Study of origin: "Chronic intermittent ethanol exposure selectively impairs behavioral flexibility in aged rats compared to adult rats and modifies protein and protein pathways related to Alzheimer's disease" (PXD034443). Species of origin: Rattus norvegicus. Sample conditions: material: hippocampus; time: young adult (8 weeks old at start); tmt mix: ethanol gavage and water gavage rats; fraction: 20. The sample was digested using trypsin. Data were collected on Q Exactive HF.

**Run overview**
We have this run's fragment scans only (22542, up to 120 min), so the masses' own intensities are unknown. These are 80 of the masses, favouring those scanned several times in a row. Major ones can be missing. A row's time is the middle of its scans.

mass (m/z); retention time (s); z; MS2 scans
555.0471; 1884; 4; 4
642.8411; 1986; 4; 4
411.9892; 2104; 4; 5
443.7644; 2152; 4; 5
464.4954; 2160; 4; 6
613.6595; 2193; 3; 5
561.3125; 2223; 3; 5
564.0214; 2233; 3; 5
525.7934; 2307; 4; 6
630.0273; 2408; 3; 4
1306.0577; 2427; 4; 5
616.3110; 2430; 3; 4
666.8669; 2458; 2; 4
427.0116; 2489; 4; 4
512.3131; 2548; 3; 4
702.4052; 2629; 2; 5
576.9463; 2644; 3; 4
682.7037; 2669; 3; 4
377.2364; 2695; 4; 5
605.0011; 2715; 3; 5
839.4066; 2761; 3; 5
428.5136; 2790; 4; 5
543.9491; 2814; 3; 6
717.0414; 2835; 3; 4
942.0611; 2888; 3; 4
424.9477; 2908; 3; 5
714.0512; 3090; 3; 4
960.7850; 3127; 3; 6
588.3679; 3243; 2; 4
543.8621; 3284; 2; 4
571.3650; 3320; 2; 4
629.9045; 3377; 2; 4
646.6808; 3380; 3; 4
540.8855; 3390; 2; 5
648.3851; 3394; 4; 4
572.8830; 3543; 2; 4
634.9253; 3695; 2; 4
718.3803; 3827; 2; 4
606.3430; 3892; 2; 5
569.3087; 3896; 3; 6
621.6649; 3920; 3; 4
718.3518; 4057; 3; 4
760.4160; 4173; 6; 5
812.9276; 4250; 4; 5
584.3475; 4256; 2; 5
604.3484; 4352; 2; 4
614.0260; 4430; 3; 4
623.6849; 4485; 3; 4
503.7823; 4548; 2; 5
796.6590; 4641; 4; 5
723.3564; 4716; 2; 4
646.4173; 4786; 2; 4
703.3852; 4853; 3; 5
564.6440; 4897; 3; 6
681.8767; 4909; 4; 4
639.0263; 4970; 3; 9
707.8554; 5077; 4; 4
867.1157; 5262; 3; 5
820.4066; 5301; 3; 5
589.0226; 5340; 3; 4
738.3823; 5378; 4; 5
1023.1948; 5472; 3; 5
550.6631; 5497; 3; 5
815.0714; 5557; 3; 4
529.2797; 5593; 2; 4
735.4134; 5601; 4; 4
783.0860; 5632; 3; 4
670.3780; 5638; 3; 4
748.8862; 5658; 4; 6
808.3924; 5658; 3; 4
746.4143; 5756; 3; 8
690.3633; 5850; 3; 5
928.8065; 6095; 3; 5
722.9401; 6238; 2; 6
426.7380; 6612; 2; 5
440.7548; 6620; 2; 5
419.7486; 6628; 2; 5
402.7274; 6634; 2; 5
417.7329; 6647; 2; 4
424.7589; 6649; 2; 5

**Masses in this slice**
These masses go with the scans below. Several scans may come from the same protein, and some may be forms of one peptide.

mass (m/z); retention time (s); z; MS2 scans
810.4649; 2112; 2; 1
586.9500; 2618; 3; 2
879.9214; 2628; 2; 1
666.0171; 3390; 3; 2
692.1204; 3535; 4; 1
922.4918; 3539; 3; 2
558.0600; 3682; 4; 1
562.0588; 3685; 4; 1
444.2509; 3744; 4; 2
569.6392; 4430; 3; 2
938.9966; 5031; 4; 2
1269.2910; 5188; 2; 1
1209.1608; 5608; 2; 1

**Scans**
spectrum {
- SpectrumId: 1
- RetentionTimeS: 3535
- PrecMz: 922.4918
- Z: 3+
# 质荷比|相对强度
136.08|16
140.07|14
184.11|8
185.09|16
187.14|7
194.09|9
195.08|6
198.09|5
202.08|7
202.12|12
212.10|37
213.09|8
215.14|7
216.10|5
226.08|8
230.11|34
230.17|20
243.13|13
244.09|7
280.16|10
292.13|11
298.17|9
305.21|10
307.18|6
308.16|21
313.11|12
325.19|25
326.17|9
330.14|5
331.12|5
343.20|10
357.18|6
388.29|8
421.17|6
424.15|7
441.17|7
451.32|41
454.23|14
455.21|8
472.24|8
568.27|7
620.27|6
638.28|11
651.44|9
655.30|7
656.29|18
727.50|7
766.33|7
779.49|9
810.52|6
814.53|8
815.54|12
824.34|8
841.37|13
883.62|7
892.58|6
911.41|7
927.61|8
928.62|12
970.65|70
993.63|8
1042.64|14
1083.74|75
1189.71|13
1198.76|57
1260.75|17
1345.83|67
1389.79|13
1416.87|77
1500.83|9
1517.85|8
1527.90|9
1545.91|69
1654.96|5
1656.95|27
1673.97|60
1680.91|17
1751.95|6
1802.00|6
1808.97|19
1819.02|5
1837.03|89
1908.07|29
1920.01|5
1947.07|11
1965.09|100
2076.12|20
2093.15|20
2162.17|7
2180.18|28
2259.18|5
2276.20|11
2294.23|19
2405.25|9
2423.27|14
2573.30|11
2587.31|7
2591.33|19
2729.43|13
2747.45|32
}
Proposed sequence: QTIENSQGAYQEAFDISK(+304.21)K(+304.21)
Probability correct: 99%
From: 14-3-3 protein theta (Ywhaq, P68255)
What each peak is:
  136.08 Imm-Y
  187.14 int. TI-CO
  198.09 int. SQ-H2O
  202.08 int. NS
  202.12 a2
  212.10 b2-H2O
  213.09 b2-NH3
  215.14 int. TI
  216.10 int. SQ
  226.08 int. EN-H2O
  230.11 b2
  243.13 int. IE
  244.09 int. EN
  292.13 int. YQ
  305.21 intact tag
  313.11 int. ENS-H2O
  325.19 b3-H2O
  326.17 b3-NH3
  330.14 int. NSQ
  331.12 int. ENS
  343.20 b3
  357.18 int. IEN
  421.17 int. YQE
  451.32 y1
  454.23 b4-H2O
  455.21 b4-NH3
  472.24 b4
  568.27 b5-H2O
  655.30 b6-H2O
  656.29 b6-NH3
  841.37 b8-NH3
  883.62 y2
  911.41 b9-H2O
  970.65 y3
  1083.74 y4
  1198.76 y5
  1345.83 y6
  1416.87 y7
  1527.90 y8-H2O
  1545.91 y8
  1656.95 y9-NH3
  1673.97 y9
  1819.02 y10-H2O
  1837.03 y10
  1908.07 y11
  1947.07 y12-H2O
  1965.09 y12
  2076.12 y13-NH3
  2093.15 y13
  2162.17 y14-H2O
  2180.18 y14
  2276.20 y15-H2O
  2294.23 y15
  2405.25 y16-H2O
  2423.27 y16

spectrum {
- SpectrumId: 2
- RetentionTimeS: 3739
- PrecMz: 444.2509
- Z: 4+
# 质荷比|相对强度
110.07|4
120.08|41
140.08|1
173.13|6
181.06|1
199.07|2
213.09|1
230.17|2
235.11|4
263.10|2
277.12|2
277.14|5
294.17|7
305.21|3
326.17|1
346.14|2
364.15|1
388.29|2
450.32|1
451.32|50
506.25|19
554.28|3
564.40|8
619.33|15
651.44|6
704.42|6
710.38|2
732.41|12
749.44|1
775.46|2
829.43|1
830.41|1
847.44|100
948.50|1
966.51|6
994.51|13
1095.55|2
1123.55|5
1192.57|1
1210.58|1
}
Proposed sequence: HRPDLLDFESLK(+304.21)
Probability correct: 99%
From: Spectrin beta chain, non-erythrocytic 2 (Sptbn2, Q9QWN8)
What each peak is:
  110.07 Imm-H
  120.08 Imm-F
  213.09 int. PD
  235.11 int. DF-CO
  263.10 int. DF
  277.12 int. FE
  277.14 b2-NH3
  294.17 b2
  305.21 intact tag
  326.17 int. PDL
  346.14 int. FES-H2O
  364.15 int. FES
  451.32 y1
  506.25 b4
  554.28 int. PDLLD
  564.40 y2
  619.33 b5
  651.44 y3
  704.42 a6
  732.41 b6
  829.43 b7-H2O
  830.41 b7-NH3
  847.44 b7
  966.51 a8
  994.51 b8
  1095.55 a9
  1123.55 b9
  1192.57 b10-H2O
  1210.58 b10

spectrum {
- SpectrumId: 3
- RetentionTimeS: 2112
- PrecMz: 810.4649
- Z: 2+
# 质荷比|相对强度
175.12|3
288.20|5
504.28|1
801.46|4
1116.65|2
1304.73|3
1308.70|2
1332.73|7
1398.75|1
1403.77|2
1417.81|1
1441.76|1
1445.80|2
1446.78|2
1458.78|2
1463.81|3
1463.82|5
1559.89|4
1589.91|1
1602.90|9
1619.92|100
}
Proposed sequence: (+304.21)-EK(+304.21)VESELR with a sodium ion in place of a proton (+21.982 Da) (unlocalised)
Probability correct: 40%
From: 14-3-3 protein theta (Ywhaq, P68255), if the peptide is right
What each peak is:
  175.12 y1
  288.20 y2
  504.28 y4
  801.46 precursor-H2O++
  1116.65 b4
  1304.73 a6
  1332.73 b6
  1417.81 a7
  1445.80 b7
  1619.92 precursor

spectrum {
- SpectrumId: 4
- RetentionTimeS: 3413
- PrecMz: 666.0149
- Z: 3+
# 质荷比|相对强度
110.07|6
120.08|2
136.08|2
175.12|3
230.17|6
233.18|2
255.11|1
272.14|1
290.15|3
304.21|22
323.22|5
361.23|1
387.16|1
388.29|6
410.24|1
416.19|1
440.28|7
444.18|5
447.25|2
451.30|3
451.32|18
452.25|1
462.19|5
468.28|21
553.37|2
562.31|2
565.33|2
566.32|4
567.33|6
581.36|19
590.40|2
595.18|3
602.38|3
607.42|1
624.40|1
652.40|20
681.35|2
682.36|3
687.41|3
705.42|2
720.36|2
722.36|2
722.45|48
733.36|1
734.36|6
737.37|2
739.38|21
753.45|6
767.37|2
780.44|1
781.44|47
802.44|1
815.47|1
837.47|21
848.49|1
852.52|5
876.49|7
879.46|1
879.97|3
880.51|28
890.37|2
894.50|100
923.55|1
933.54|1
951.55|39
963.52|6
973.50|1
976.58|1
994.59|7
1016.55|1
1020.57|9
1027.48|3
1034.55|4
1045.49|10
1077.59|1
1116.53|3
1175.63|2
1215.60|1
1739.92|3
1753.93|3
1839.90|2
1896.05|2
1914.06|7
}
Proposed sequence: (+304.21)-YLAEVAC(+47.98)GDDRK(+304.21)
Probability correct: 90%
From: 14-3-3 protein theta (Ywhaq, P68255)
What each peak is:
  136.08 Imm-Y
  272.14 int. DR
  304.21 y2++
  387.16 int. DDR
  410.24 y4-H2O++
  440.28 a1
  444.18 int. GDDR
  451.32 y1
  468.28 b1
  553.37 a2
  581.36 b2
  590.40 y2-NH3
  607.42 y2
  624.40 a3
  652.40 b3
  705.42 y3-NH3
  722.45 y3
  753.45 a4
  781.44 b4
  837.47 y4
  852.52 a5
  876.49 y5-H2O
  880.51 b5
  894.50 y5
  923.55 a6
  933.54 b6-H2O
  951.55 b6
  1027.48 y6-H2O
  1045.49 y6
  1116.53 y7
  1215.60 y8

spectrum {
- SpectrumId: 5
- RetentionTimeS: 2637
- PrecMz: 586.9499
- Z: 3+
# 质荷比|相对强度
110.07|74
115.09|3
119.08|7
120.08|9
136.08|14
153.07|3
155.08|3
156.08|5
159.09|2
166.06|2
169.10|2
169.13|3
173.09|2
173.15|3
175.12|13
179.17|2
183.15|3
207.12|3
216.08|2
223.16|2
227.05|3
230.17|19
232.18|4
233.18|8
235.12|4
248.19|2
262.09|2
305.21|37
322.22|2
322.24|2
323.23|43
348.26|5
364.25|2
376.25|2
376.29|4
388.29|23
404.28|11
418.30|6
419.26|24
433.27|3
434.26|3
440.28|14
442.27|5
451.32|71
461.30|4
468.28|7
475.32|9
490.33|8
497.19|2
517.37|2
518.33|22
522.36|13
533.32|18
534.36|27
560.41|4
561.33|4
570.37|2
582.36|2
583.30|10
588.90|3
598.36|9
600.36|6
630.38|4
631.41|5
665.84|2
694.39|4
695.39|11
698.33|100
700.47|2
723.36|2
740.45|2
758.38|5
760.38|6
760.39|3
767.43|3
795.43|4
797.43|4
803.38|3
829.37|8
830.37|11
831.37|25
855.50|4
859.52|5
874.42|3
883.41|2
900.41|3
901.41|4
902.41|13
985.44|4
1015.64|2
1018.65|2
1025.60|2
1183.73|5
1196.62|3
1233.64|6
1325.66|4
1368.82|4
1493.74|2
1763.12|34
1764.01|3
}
Proposed sequence: (+304.21)-YDDMATC(+57.02)M(+15.99)K(+304.21)
Probability correct: 99%
From: 14-3-3 protein theta (Ywhaq, P68255)
What each peak is:
  136.08 Imm-Y
  305.21 intact tag
  440.28 a1
  451.32 y1
  468.28 b1
  534.36 y2-CH4SO
  583.30 b2
  598.36 y2
  694.39 y3-CH4SO
  698.33 b3
  758.38 y3
  795.43 y4-CH4SO
  829.37 b4
  900.41 b5

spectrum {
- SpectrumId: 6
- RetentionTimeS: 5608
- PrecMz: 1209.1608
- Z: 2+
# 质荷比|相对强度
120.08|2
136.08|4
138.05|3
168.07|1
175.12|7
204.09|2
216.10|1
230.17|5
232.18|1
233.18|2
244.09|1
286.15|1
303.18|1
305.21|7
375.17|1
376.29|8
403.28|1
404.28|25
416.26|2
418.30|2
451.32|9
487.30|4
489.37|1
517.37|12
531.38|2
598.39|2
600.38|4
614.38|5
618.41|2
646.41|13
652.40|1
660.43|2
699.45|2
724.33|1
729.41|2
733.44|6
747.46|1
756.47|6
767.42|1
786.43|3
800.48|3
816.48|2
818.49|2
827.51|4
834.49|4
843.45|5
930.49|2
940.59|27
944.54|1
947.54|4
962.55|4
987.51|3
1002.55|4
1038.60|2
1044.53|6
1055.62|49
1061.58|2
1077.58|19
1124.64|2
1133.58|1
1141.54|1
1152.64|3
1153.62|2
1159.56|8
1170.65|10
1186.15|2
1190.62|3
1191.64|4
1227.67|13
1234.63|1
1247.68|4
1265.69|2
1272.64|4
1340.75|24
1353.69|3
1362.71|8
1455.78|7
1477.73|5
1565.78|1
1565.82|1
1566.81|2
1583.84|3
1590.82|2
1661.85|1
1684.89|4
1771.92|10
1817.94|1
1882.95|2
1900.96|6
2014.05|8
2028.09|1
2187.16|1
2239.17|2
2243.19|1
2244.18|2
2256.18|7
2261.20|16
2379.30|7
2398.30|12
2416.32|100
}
Proposed sequence: (+304.21)-VIESTQDLGN(+0.98)DLAGVLALQR
Probability correct: 99%
From: Spectrin beta chain, non-erythrocytic 2 (Sptbn2, Q9QWN8)
What each peak is:
  175.12 y1
  216.10 int. QD-CO
  244.09 int. QD
  286.15 y2-NH3
  303.18 y2
  305.21 intact tag
  376.29 a1
  404.28 b1
  416.26 y3
  487.30 y4
  489.37 a2
  517.37 b2
  600.38 y5
  618.41 a3
  646.41 b3
  699.45 y6
  733.44 b4
  756.47 y7
  816.48 b5-H2O
  827.51 y8
  834.49 b5
  940.59 y9
  944.54 b6-H2O
  962.55 b6
  1038.60 y10-NH3
  1055.62 y10
  1077.58 b7
  1152.64 y11-H2O
  1153.62 y11-NH3
  1170.65 y11
  1227.67 y12
  1247.68 b9
  1340.75 y13
  1362.71 b10
  1455.78 y14
  1477.73 b11
  1565.82 y15-H2O
  1566.81 y15-NH3
  1583.84 y15
  1590.82 b12
  1661.85 b13
  1684.89 y16
  1771.92 y17
  1817.94 b15
  1882.95 y18-H2O
  1900.96 y18
  2014.05 y19

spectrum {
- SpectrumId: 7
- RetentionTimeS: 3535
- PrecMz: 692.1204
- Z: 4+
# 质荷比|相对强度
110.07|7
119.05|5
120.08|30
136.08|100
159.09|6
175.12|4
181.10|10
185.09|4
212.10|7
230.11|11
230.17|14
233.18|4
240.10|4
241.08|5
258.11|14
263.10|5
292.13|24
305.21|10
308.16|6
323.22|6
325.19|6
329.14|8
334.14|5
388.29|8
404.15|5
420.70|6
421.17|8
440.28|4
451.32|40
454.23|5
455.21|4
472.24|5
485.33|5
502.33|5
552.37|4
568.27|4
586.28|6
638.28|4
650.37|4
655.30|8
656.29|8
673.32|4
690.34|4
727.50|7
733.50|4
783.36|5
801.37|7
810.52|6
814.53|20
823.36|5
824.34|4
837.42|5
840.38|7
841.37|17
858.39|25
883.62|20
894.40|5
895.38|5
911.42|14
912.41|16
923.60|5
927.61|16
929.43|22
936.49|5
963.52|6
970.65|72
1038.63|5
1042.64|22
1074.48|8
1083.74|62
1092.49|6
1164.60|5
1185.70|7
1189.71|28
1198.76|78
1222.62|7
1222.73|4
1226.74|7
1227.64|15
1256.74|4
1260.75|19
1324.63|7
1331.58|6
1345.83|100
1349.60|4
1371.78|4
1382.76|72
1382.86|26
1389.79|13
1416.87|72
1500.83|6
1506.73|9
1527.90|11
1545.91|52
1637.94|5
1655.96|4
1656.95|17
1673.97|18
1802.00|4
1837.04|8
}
The same neutral mass as scan 1, at another charge and at about the same time. Recurring here: scan 1's y3, y4, y5, y6, y7, y8, y9 and y10.
Proposed sequence: QTIENSQGAYQEAFDISK(+304.21)K(+304.21)
Probability correct: 99%
From: 14-3-3 protein theta (Ywhaq, P68255)
What each peak is:
  120.08 Imm-F
  136.08 Imm-Y
  212.10 b2-H2O
  230.11 b2
  240.10 int. QE-H2O
  258.11 int. QE
  263.10 int. FD
  292.13 int. YQ
  305.21 intact tag
  325.19 b3-H2O
  329.14 int. QEA
  334.14 int. AFD
  421.17 int. YQE
  451.32 y1
  454.23 b4-H2O
  455.21 b4-NH3
  472.24 b4
  568.27 b5-H2O
  586.28 b5
  655.30 b6-H2O
  656.29 b6-NH3
  673.32 b6
  783.36 b7-H2O
  801.37 b7
  840.38 b8-H2O
  841.37 b8-NH3
  858.39 b8
  883.62 y2
  911.42 b9-H2O
  912.41 b9-NH3
  929.43 b9
  970.65 y3
  1074.48 b10-H2O
  1083.74 y4
  1092.49 b10
  1198.76 y5
  1331.58 b12-H2O
  1345.83 y6
  1349.60 b12
  1416.87 y7
  1527.90 y8-H2O
  1545.91 y8
  1655.96 y9-H2O
  1656.95 y9-NH3
  1673.97 y9
  1837.04 y10

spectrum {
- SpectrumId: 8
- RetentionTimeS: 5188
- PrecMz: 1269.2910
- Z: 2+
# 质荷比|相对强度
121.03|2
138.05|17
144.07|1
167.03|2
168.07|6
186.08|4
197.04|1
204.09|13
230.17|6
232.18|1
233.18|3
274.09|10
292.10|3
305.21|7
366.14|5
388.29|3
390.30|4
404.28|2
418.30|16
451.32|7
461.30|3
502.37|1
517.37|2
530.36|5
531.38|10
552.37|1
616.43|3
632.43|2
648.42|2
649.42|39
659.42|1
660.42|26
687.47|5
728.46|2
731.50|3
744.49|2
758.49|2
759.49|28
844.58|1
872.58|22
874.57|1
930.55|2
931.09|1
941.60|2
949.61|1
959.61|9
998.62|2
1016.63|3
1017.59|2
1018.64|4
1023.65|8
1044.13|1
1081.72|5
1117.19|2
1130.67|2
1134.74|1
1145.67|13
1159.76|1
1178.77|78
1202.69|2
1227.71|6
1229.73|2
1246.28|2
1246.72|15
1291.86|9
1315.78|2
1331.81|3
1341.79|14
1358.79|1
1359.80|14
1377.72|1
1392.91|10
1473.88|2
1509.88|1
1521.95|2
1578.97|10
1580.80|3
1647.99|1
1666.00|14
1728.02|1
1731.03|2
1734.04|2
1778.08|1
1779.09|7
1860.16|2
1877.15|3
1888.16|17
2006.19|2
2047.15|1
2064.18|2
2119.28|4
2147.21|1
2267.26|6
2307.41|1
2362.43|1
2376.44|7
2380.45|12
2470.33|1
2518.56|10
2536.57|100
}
Proposed sequence: (+304.21)-LLEVLSGETLPK(+304.21)PTK(+304.21)
Probability correct: 99%
From: Spectrin beta chain, non-erythrocytic 2 (Sptbn2, Q9QWN8)
What each peak is:
  305.21 intact tag
  390.30 a1
  418.30 b1
  451.32 y1
  502.37 int. PK(+304.21)-CO
  530.36 int. PK(+304.21)
  531.38 b2
  552.37 y2
  632.43 a3
  649.42 y3
  660.42 b3
  728.46 int. PK(+304.21)PT
  731.50 a4
  744.49 int. TLPK(+304.21)
  759.49 b4
  844.58 a5
  872.58 b5
  941.60 b6-H2O
  959.61 b6
  998.62 b7-H2O
  1016.63 b7
  1044.13 b14++
  1081.72 y4
  1145.67 b8
  1178.77 y5
  1246.72 b9
  1291.86 y6
  1331.81 a10
  1341.79 b10-H2O
  1359.80 b10
  1392.91 y7
  1521.95 y8
  1578.97 y9
  1647.99 y10-H2O
  1666.00 y10
  1779.09 y11
  1860.16 y12-H2O

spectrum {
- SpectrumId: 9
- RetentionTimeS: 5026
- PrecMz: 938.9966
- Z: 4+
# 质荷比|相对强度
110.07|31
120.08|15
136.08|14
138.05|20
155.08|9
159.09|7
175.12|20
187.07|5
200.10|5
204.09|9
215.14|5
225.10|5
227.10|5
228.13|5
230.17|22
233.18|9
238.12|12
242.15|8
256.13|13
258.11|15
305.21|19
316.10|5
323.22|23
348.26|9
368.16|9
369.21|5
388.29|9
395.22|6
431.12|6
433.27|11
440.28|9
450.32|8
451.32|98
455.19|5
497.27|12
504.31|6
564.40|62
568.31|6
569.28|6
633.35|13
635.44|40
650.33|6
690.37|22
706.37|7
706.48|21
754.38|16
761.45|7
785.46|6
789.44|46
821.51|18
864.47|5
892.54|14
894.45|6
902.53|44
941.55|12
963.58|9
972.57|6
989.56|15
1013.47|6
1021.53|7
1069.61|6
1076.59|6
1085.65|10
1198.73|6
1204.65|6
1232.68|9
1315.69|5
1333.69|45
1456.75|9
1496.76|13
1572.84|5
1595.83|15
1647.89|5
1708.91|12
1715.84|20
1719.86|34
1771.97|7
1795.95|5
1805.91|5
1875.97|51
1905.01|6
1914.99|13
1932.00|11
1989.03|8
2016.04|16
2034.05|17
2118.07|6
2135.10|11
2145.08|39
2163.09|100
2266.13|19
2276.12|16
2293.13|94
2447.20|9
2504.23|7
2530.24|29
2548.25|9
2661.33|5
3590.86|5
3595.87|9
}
Proposed sequence: (+304.21)-QAEGVLSSQEYVLSHTEMPGTLQAADAAIK(+304.21)
Probability correct: 99%
From: a variant or close relative of Spectrin beta chain, non-erythrocytic 2 (Sptbn2, Q9QWN8)
What each peak is:
  110.07 Imm-H
  136.08 Imm-Y
  155.08 int. PG
  187.07 int. EG
  200.10 int. QA
  215.14 int. TL
  225.10 int. SH
  238.12 int. PGT-H2O
  242.15 int. LQ
  256.13 int. PGT
  258.11 int. QE
  305.21 intact tag
  368.16 int. HTE
  369.21 int. PGTL
  433.27 b1
  451.32 y1
  455.19 int. SHTE
  497.27 int. PGTLQ
  504.31 b2
  564.40 y2
  568.31 int. PGTLQA
  633.35 b3
  635.44 y3
  690.37 b4
  706.48 y4
  761.45 a5
  789.44 b5
  821.51 y5
  892.54 y6
  902.53 b6
  963.58 y7
  989.56 b7
  1076.59 b8
  1204.65 b9
  1315.69 b10-H2O
  1333.69 b10
  1496.76 b11
  1595.83 b12
  1708.91 b13
  1795.95 b14
  1914.99 b15-H2O
  2016.04 b16-H2O
  2034.05 b16
  2135.10 a17
  2145.08 b17-H2O
  2163.09 b17
  2276.12 b18-H2O

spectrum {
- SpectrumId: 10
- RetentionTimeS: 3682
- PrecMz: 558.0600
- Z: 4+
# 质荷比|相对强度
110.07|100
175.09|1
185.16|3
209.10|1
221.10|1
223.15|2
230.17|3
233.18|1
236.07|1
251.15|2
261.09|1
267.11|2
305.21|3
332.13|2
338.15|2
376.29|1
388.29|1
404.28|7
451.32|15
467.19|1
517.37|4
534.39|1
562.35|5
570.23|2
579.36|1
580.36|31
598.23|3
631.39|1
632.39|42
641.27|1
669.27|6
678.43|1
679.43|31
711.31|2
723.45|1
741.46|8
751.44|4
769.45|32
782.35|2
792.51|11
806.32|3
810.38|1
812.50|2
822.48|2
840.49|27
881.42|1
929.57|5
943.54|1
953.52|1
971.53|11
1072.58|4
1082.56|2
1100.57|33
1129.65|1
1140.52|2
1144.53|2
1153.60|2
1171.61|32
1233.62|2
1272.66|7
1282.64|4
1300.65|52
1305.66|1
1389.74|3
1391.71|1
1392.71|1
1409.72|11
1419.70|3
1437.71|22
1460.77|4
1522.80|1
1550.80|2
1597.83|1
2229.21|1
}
Proposed sequence: (+304.21)-VLDHAMEAEHLVEK(+304.21)
Probability correct: 99%
From: Spectrin beta chain, non-erythrocytic 2 (Sptbn2, Q9QWN8)
What each peak is:
  110.07 Imm-H
  209.10 int. HA
  223.15 int. HL-CO
  251.15 int. HL
  261.09 int. ME
  267.11 int. EH
  305.21 intact tag
  332.13 int. AME
  338.15 int. AEH
  376.29 a1
  404.28 b1
  451.32 y1
  467.19 int. EAEH
  517.37 b2
  562.35 y2-H2O
  580.36 y2
  632.39 b3
  679.43 y3
  741.46 a4
  751.44 b4-H2O
  769.45 b4
  792.51 y4
  812.50 a5
  822.48 b5-H2O
  840.49 b5
  929.57 y5
  943.54 a6
  953.52 b6-H2O
  971.53 b6
  1072.58 a7
  1082.56 b7-H2O
  1100.57 b7
  1129.65 y7
  1153.60 b8-H2O
  1171.61 b8
  1272.66 a9
  1282.64 b9-H2O
  1300.65 b9
  1389.74 y9
  1409.72 a10
  1419.70 b10-H2O
  1437.71 b10
  1460.77 y10
  1522.80 a11
  1550.80 b11
  1597.83 y11
  2229.21 precursor

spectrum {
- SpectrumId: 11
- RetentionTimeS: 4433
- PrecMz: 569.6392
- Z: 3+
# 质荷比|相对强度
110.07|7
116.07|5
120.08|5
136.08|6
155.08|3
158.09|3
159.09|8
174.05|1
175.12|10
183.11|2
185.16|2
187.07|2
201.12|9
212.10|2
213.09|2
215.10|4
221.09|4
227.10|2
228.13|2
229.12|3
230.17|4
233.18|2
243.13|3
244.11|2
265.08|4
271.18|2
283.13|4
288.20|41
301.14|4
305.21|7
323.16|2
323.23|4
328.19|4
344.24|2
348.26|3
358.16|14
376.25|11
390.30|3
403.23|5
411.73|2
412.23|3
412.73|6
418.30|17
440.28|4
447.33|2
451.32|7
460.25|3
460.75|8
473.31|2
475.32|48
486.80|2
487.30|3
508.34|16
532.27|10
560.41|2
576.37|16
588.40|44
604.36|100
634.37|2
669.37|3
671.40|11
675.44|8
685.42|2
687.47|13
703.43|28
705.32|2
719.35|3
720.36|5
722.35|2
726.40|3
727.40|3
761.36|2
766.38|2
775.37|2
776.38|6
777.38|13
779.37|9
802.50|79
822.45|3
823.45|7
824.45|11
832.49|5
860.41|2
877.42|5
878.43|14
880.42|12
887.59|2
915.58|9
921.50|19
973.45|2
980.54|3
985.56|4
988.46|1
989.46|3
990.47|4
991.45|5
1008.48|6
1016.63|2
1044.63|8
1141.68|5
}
Proposed sequence: (+304.21)-LGEVQTGWEDLR
Probability correct: 99%
From: Spectrin beta chain, non-erythrocytic 2 (Sptbn2, Q9QWN8)
What each peak is:
  158.09 y1-NH3
  159.09 Imm-W
  175.12 y1
  271.18 y2-NH3
  288.20 y2
  305.21 intact tag
  358.16 int. EDL
  390.30 a1
  403.23 y3
  418.30 b1
  447.33 a2
  475.32 b2
  532.27 y4
  576.37 a3
  604.36 b3
  675.44 a4
  685.42 b4-H2O
  703.43 b4
  775.37 y6

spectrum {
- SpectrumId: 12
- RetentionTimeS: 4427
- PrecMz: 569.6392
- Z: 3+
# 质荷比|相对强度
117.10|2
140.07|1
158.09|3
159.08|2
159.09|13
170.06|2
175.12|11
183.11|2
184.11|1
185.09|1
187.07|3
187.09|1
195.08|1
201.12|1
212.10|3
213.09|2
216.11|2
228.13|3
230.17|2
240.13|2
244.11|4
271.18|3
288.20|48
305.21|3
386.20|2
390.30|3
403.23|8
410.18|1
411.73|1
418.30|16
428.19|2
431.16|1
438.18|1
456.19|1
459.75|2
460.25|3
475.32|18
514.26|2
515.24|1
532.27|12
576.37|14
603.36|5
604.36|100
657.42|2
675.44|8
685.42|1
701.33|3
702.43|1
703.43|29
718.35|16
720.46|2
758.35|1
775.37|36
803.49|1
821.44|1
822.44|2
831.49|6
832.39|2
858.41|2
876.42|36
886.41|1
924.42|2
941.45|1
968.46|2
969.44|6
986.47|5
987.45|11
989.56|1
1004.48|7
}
The same precursor as scan 11 and at about the same time. The peaks in common include that scan's b2, b3, b4, y1, y2, y3, y4 and y6.
Proposed sequence: (+304.21)-LGEVQTGWEDLR
Probability correct: 99%
From: Spectrin beta chain, non-erythrocytic 2 (Sptbn2, Q9QWN8)
What each peak is:
  158.09 y1-NH3
  159.08 int. TG
  159.09 Imm-W
  175.12 y1
  187.07 int. GE
  216.11 int. GW-CO
  228.13 int. VQ
  244.11 int. GW
  271.18 y2-NH3
  288.20 y2
  305.21 intact tag
  386.20 y3-NH3
  390.30 a1
  403.23 y3
  418.30 b1
  431.16 int. WED
  475.32 b2
  514.26 y4-H2O
  515.24 y4-NH3
  532.27 y4
  576.37 a3
  604.36 b3
  675.44 a4
  685.42 b4-H2O
  701.33 y5-NH3
  703.43 b4
  718.35 y5
  758.35 y6-NH3
  775.37 y6
  803.49 a5
  831.49 b5
  858.41 y7-H2O
  876.42 y7
  986.47 y8-H2O
  987.45 y8-NH3
  989.56 b7
  1004.48 y8

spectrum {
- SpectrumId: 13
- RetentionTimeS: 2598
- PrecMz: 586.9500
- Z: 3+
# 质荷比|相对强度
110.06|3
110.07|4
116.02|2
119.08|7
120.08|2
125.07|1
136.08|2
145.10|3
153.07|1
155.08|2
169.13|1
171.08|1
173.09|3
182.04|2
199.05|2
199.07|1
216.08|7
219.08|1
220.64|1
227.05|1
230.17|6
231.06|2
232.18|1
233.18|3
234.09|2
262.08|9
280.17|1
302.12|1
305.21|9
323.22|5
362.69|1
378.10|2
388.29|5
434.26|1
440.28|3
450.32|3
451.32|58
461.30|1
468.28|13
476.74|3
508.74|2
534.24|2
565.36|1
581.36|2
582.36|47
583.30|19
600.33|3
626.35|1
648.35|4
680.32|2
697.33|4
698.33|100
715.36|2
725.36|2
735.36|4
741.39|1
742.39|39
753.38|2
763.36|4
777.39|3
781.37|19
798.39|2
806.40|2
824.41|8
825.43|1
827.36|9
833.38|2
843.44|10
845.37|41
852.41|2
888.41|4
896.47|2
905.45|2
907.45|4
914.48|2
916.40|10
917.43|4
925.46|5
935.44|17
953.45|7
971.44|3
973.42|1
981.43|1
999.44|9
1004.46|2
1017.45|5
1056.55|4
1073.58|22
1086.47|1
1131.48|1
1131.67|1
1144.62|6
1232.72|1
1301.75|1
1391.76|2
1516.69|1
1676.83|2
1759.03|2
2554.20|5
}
The same precursor as scan 5. A modification may sit on another residue here, which would move the fragments between the two sites. Shared peaks include scan 5's b1, b2, b3 and y1.
Proposed sequence: (+304.21)-YDDM(+15.99)ATC(+57.02)MK(+304.21)
Probability correct: 99%
From: 14-3-3 protein theta (Ywhaq, P68255)
What each peak is:
  136.08 Imm-Y
  145.10 int. AT-CO
  155.08 int. AT-H2O
  173.09 int. AT
  219.08 int. M(+15.99)A
  231.06 int. DD
  305.21 intact tag
  378.10 int. DDM(+15.99)
  440.28 a1
  451.32 y1
  468.28 b1
  582.36 y2
  583.30 b2
  680.32 b3-H2O
  698.33 b3
  725.36 y3-NH3
  742.39 y3
  781.37 b4-CH4SO
  825.43 y4-H2O
  827.36 b4-H2O
  843.44 y4
  845.37 b4
  852.41 b5-CH4SO
  888.41 a5
  896.47 y5-H2O
  914.48 y5
  916.40 b5
  953.45 b6-CH4SO
  999.44 b6-H2O
  1017.45 b6

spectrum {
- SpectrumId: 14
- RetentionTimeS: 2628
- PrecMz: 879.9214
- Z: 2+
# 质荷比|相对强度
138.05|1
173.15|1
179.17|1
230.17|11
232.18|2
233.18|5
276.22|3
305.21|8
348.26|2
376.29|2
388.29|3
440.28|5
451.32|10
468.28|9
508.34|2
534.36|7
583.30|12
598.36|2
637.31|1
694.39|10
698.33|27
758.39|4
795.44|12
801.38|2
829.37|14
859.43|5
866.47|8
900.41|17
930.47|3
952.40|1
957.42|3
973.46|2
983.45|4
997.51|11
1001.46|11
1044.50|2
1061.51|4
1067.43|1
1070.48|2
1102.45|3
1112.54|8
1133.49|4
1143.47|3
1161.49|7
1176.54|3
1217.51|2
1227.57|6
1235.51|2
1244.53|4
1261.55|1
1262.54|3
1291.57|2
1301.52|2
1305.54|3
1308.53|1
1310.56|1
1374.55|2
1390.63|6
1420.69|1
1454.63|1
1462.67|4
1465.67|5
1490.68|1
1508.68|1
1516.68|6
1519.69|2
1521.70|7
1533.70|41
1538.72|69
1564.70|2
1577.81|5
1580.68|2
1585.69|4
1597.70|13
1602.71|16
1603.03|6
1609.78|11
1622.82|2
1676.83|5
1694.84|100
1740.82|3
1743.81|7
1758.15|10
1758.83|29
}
Same neutral mass as scan 13, in a different charge state. A modification may sit on another residue here, which would move the fragments between the two sites. Recurring here: that scan's b1, b2, b3 and y1.
Proposed sequence: (+304.21)-YDDMATC(+57.02)M(+15.99)K(+304.21)
Probability correct: 99%
From: 14-3-3 protein theta (Ywhaq, P68255)
What each peak is:
  305.21 intact tag
  440.28 a1
  451.32 y1
  468.28 b1
  534.36 y2-CH4SO
  583.30 b2
  598.36 y2
  694.39 y3-CH4SO
  698.33 b3
  758.39 y3
  795.44 y4-CH4SO
  801.38 a4
  829.37 b4
  859.43 y4
  866.47 y5-CH4SO
  900.41 b5
  930.47 y5
  973.46 a6
  983.45 b6-H2O
  997.51 y6-CH4SO
  1001.46 b6
  1061.51 y6
  1112.54 y7-CH4SO
  1133.49 a7
  1143.47 b7-H2O
  1161.49 b7
  1176.54 y7
  1227.57 y8-CH4SO
  1244.53 b8-CH4SO
  1291.57 y8
  1308.53 b8
  1758.83 precursor

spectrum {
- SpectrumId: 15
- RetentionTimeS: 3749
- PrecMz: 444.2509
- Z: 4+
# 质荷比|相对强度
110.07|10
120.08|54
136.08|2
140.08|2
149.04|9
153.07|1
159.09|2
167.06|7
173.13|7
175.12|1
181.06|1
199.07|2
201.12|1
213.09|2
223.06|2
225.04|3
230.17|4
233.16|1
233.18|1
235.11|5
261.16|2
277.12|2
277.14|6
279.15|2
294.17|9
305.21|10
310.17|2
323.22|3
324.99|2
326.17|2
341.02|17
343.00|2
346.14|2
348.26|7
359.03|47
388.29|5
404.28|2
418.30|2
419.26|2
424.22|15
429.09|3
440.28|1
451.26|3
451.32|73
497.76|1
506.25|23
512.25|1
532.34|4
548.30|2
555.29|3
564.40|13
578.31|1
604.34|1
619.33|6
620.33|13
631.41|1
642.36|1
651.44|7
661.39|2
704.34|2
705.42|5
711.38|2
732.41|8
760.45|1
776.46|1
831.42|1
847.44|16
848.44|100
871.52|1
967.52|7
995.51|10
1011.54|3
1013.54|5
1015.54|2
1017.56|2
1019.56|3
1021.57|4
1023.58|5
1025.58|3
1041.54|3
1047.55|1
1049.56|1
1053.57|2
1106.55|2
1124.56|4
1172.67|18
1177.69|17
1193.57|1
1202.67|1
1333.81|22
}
The same precursor as scan 2 and at about the same time. The peaks in common include scan 2's b2, b4, b5, b6, b7, y1, y2 and y3.
Proposed sequence: HRPDLLDFESLK(+304.21)
Probability correct: 99%
From: Spectrin beta chain, non-erythrocytic 2 (Sptbn2, Q9QWN8)
What each peak is:
  110.07 Imm-H
  120.08 Imm-F
  277.14 b2-NH3
  294.17 b2
  305.21 intact tag
  310.17 b5++
  326.17 int. PDL
  424.22 b7++
  451.32 y1
  497.76 b8++
  506.25 b4
  564.40 y2
  619.33 b5
  651.44 y3
  732.41 b6
  847.44 b7

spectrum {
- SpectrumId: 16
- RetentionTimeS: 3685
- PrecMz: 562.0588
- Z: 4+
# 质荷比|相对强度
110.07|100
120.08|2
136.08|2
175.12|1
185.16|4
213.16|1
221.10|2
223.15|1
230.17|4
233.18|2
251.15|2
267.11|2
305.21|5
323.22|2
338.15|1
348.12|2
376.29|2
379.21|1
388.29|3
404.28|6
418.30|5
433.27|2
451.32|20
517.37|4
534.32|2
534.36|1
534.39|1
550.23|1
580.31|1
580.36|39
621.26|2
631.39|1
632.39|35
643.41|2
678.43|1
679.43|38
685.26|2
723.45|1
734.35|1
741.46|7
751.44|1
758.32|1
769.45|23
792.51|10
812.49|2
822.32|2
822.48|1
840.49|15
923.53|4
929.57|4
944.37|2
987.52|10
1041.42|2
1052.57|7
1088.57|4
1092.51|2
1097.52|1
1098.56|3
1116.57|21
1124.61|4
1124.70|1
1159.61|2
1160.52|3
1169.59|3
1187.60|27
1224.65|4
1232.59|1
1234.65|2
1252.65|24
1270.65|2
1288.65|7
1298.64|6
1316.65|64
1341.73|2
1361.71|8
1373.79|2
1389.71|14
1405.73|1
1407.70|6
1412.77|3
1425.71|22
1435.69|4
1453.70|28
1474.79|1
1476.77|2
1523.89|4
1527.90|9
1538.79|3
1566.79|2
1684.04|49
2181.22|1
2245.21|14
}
Compared with scan 10, the neutral mass is about 16.00 Da heavier. Shared peaks include that scan's b3, b4, b5, y1, y2, y3, y4 and y5. Moved by the same mass: that scan's b6 to 987.52, b7 to 1116.57, b8 to 1187.60, b9 to 1316.65, b10 to 1453.70.
Proposed sequence: (+304.21)-VLDHAM(+15.99)EAEHLVEK(+304.21)
Probability correct: 99%
From: Spectrin beta chain, non-erythrocytic 2 (Sptbn2, Q9QWN8)
What each peak is:
  110.07 Imm-H
  185.16 int. LV-CO
  213.16 int. LV
  223.15 int. HL-CO
  251.15 int. HL
  267.11 int. EH
  305.21 intact tag
  338.15 int. AEH
  348.12 int. AM(+15.99)E
  376.29 a1
  404.28 b1
  451.32 y1
  517.37 b2
  580.36 y2
  632.39 b3
  679.43 y3
  741.46 a4
  751.44 b4-H2O
  769.45 b4
  792.51 y4
  812.49 a5
  822.48 b5-H2O
  840.49 b5
  923.53 b6-CH4SO
  929.57 y5
  987.52 b6
  1052.57 b7-CH4SO
  1088.57 a7
  1098.56 b7-H2O
  1116.57 b7
  1159.61 a8
  1169.59 b8-H2O
  1187.60 b8
  1252.65 b9-CH4SO
  1288.65 a9
  1298.64 b9-H2O
  1316.65 b9
  1341.73 y9-CH4SO
  1389.71 b10-CH4SO
  1405.73 y9
  1412.77 y10-CH4SO
  1425.71 a10
  1435.69 b10-H2O
  1453.70 b10
  1476.77 y10
  1538.79 a11
  1566.79 b11
  2245.21 precursor

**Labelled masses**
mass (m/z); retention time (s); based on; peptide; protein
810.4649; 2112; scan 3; (+304.21)-EK(+304.21)VESELR + a sodium ion in place of a proton (+21.982 Da) (site open) (only a guess); Ywhaq, if the peptide is right
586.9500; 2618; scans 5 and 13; (+304.21)-YDDM(+15.99)ATC(+57.02)MK(+304.21); Ywhaq
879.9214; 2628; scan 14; (+304.21)-YDDMATC(+57.02)M(+15.99)K(+304.21); Ywhaq
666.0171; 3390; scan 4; (+304.21)-YLAEVAC(+47.98)GDDRK(+304.21); Ywhaq
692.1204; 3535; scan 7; QTIENSQGAYQEAFDISK(+304.21)K(+304.21); Ywhaq
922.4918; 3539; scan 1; QTIENSQGAYQEAFDISK(+304.21)K(+304.21); Ywhaq
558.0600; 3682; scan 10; (+304.21)-VLDHAMEAEHLVEK(+304.21); Sptbn2
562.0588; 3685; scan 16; (+304.21)-VLDHAM(+15.99)EAEHLVEK(+304.21); Sptbn2
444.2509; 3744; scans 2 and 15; HRPDLLDFESLK(+304.21); Sptbn2
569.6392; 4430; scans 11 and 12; (+304.21)-LGEVQTGWEDLR; Sptbn2
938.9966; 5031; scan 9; (+304.21)-QAEGVLSSQEYVLSHTEMPGTLQAADAAIK(+304.21); a variant or close relative of Sptbn2
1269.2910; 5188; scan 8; (+304.21)-LLEVLSGETLPK(+304.21)PTK(+304.21); Sptbn2
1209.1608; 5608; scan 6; (+304.21)-VIESTQDLGN(+0.98)DLAGVLALQR; Sptbn2

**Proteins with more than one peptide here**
- Scans 1, 4, 5, 7, 13 and 14: 3 peptides of 14-3-3 protein theta (Ywhaq, P68255). These scans cover residues 19-27 and 128-158 of its 245 residues. Scan 3 may belong here too.
- Scans 2, 6, 8, 9, 10, 11, 12, 15 and 16: 6 peptides of Spectrin beta chain, non-erythrocytic 2 (Sptbn2, Q9QWN8) or of its close relatives.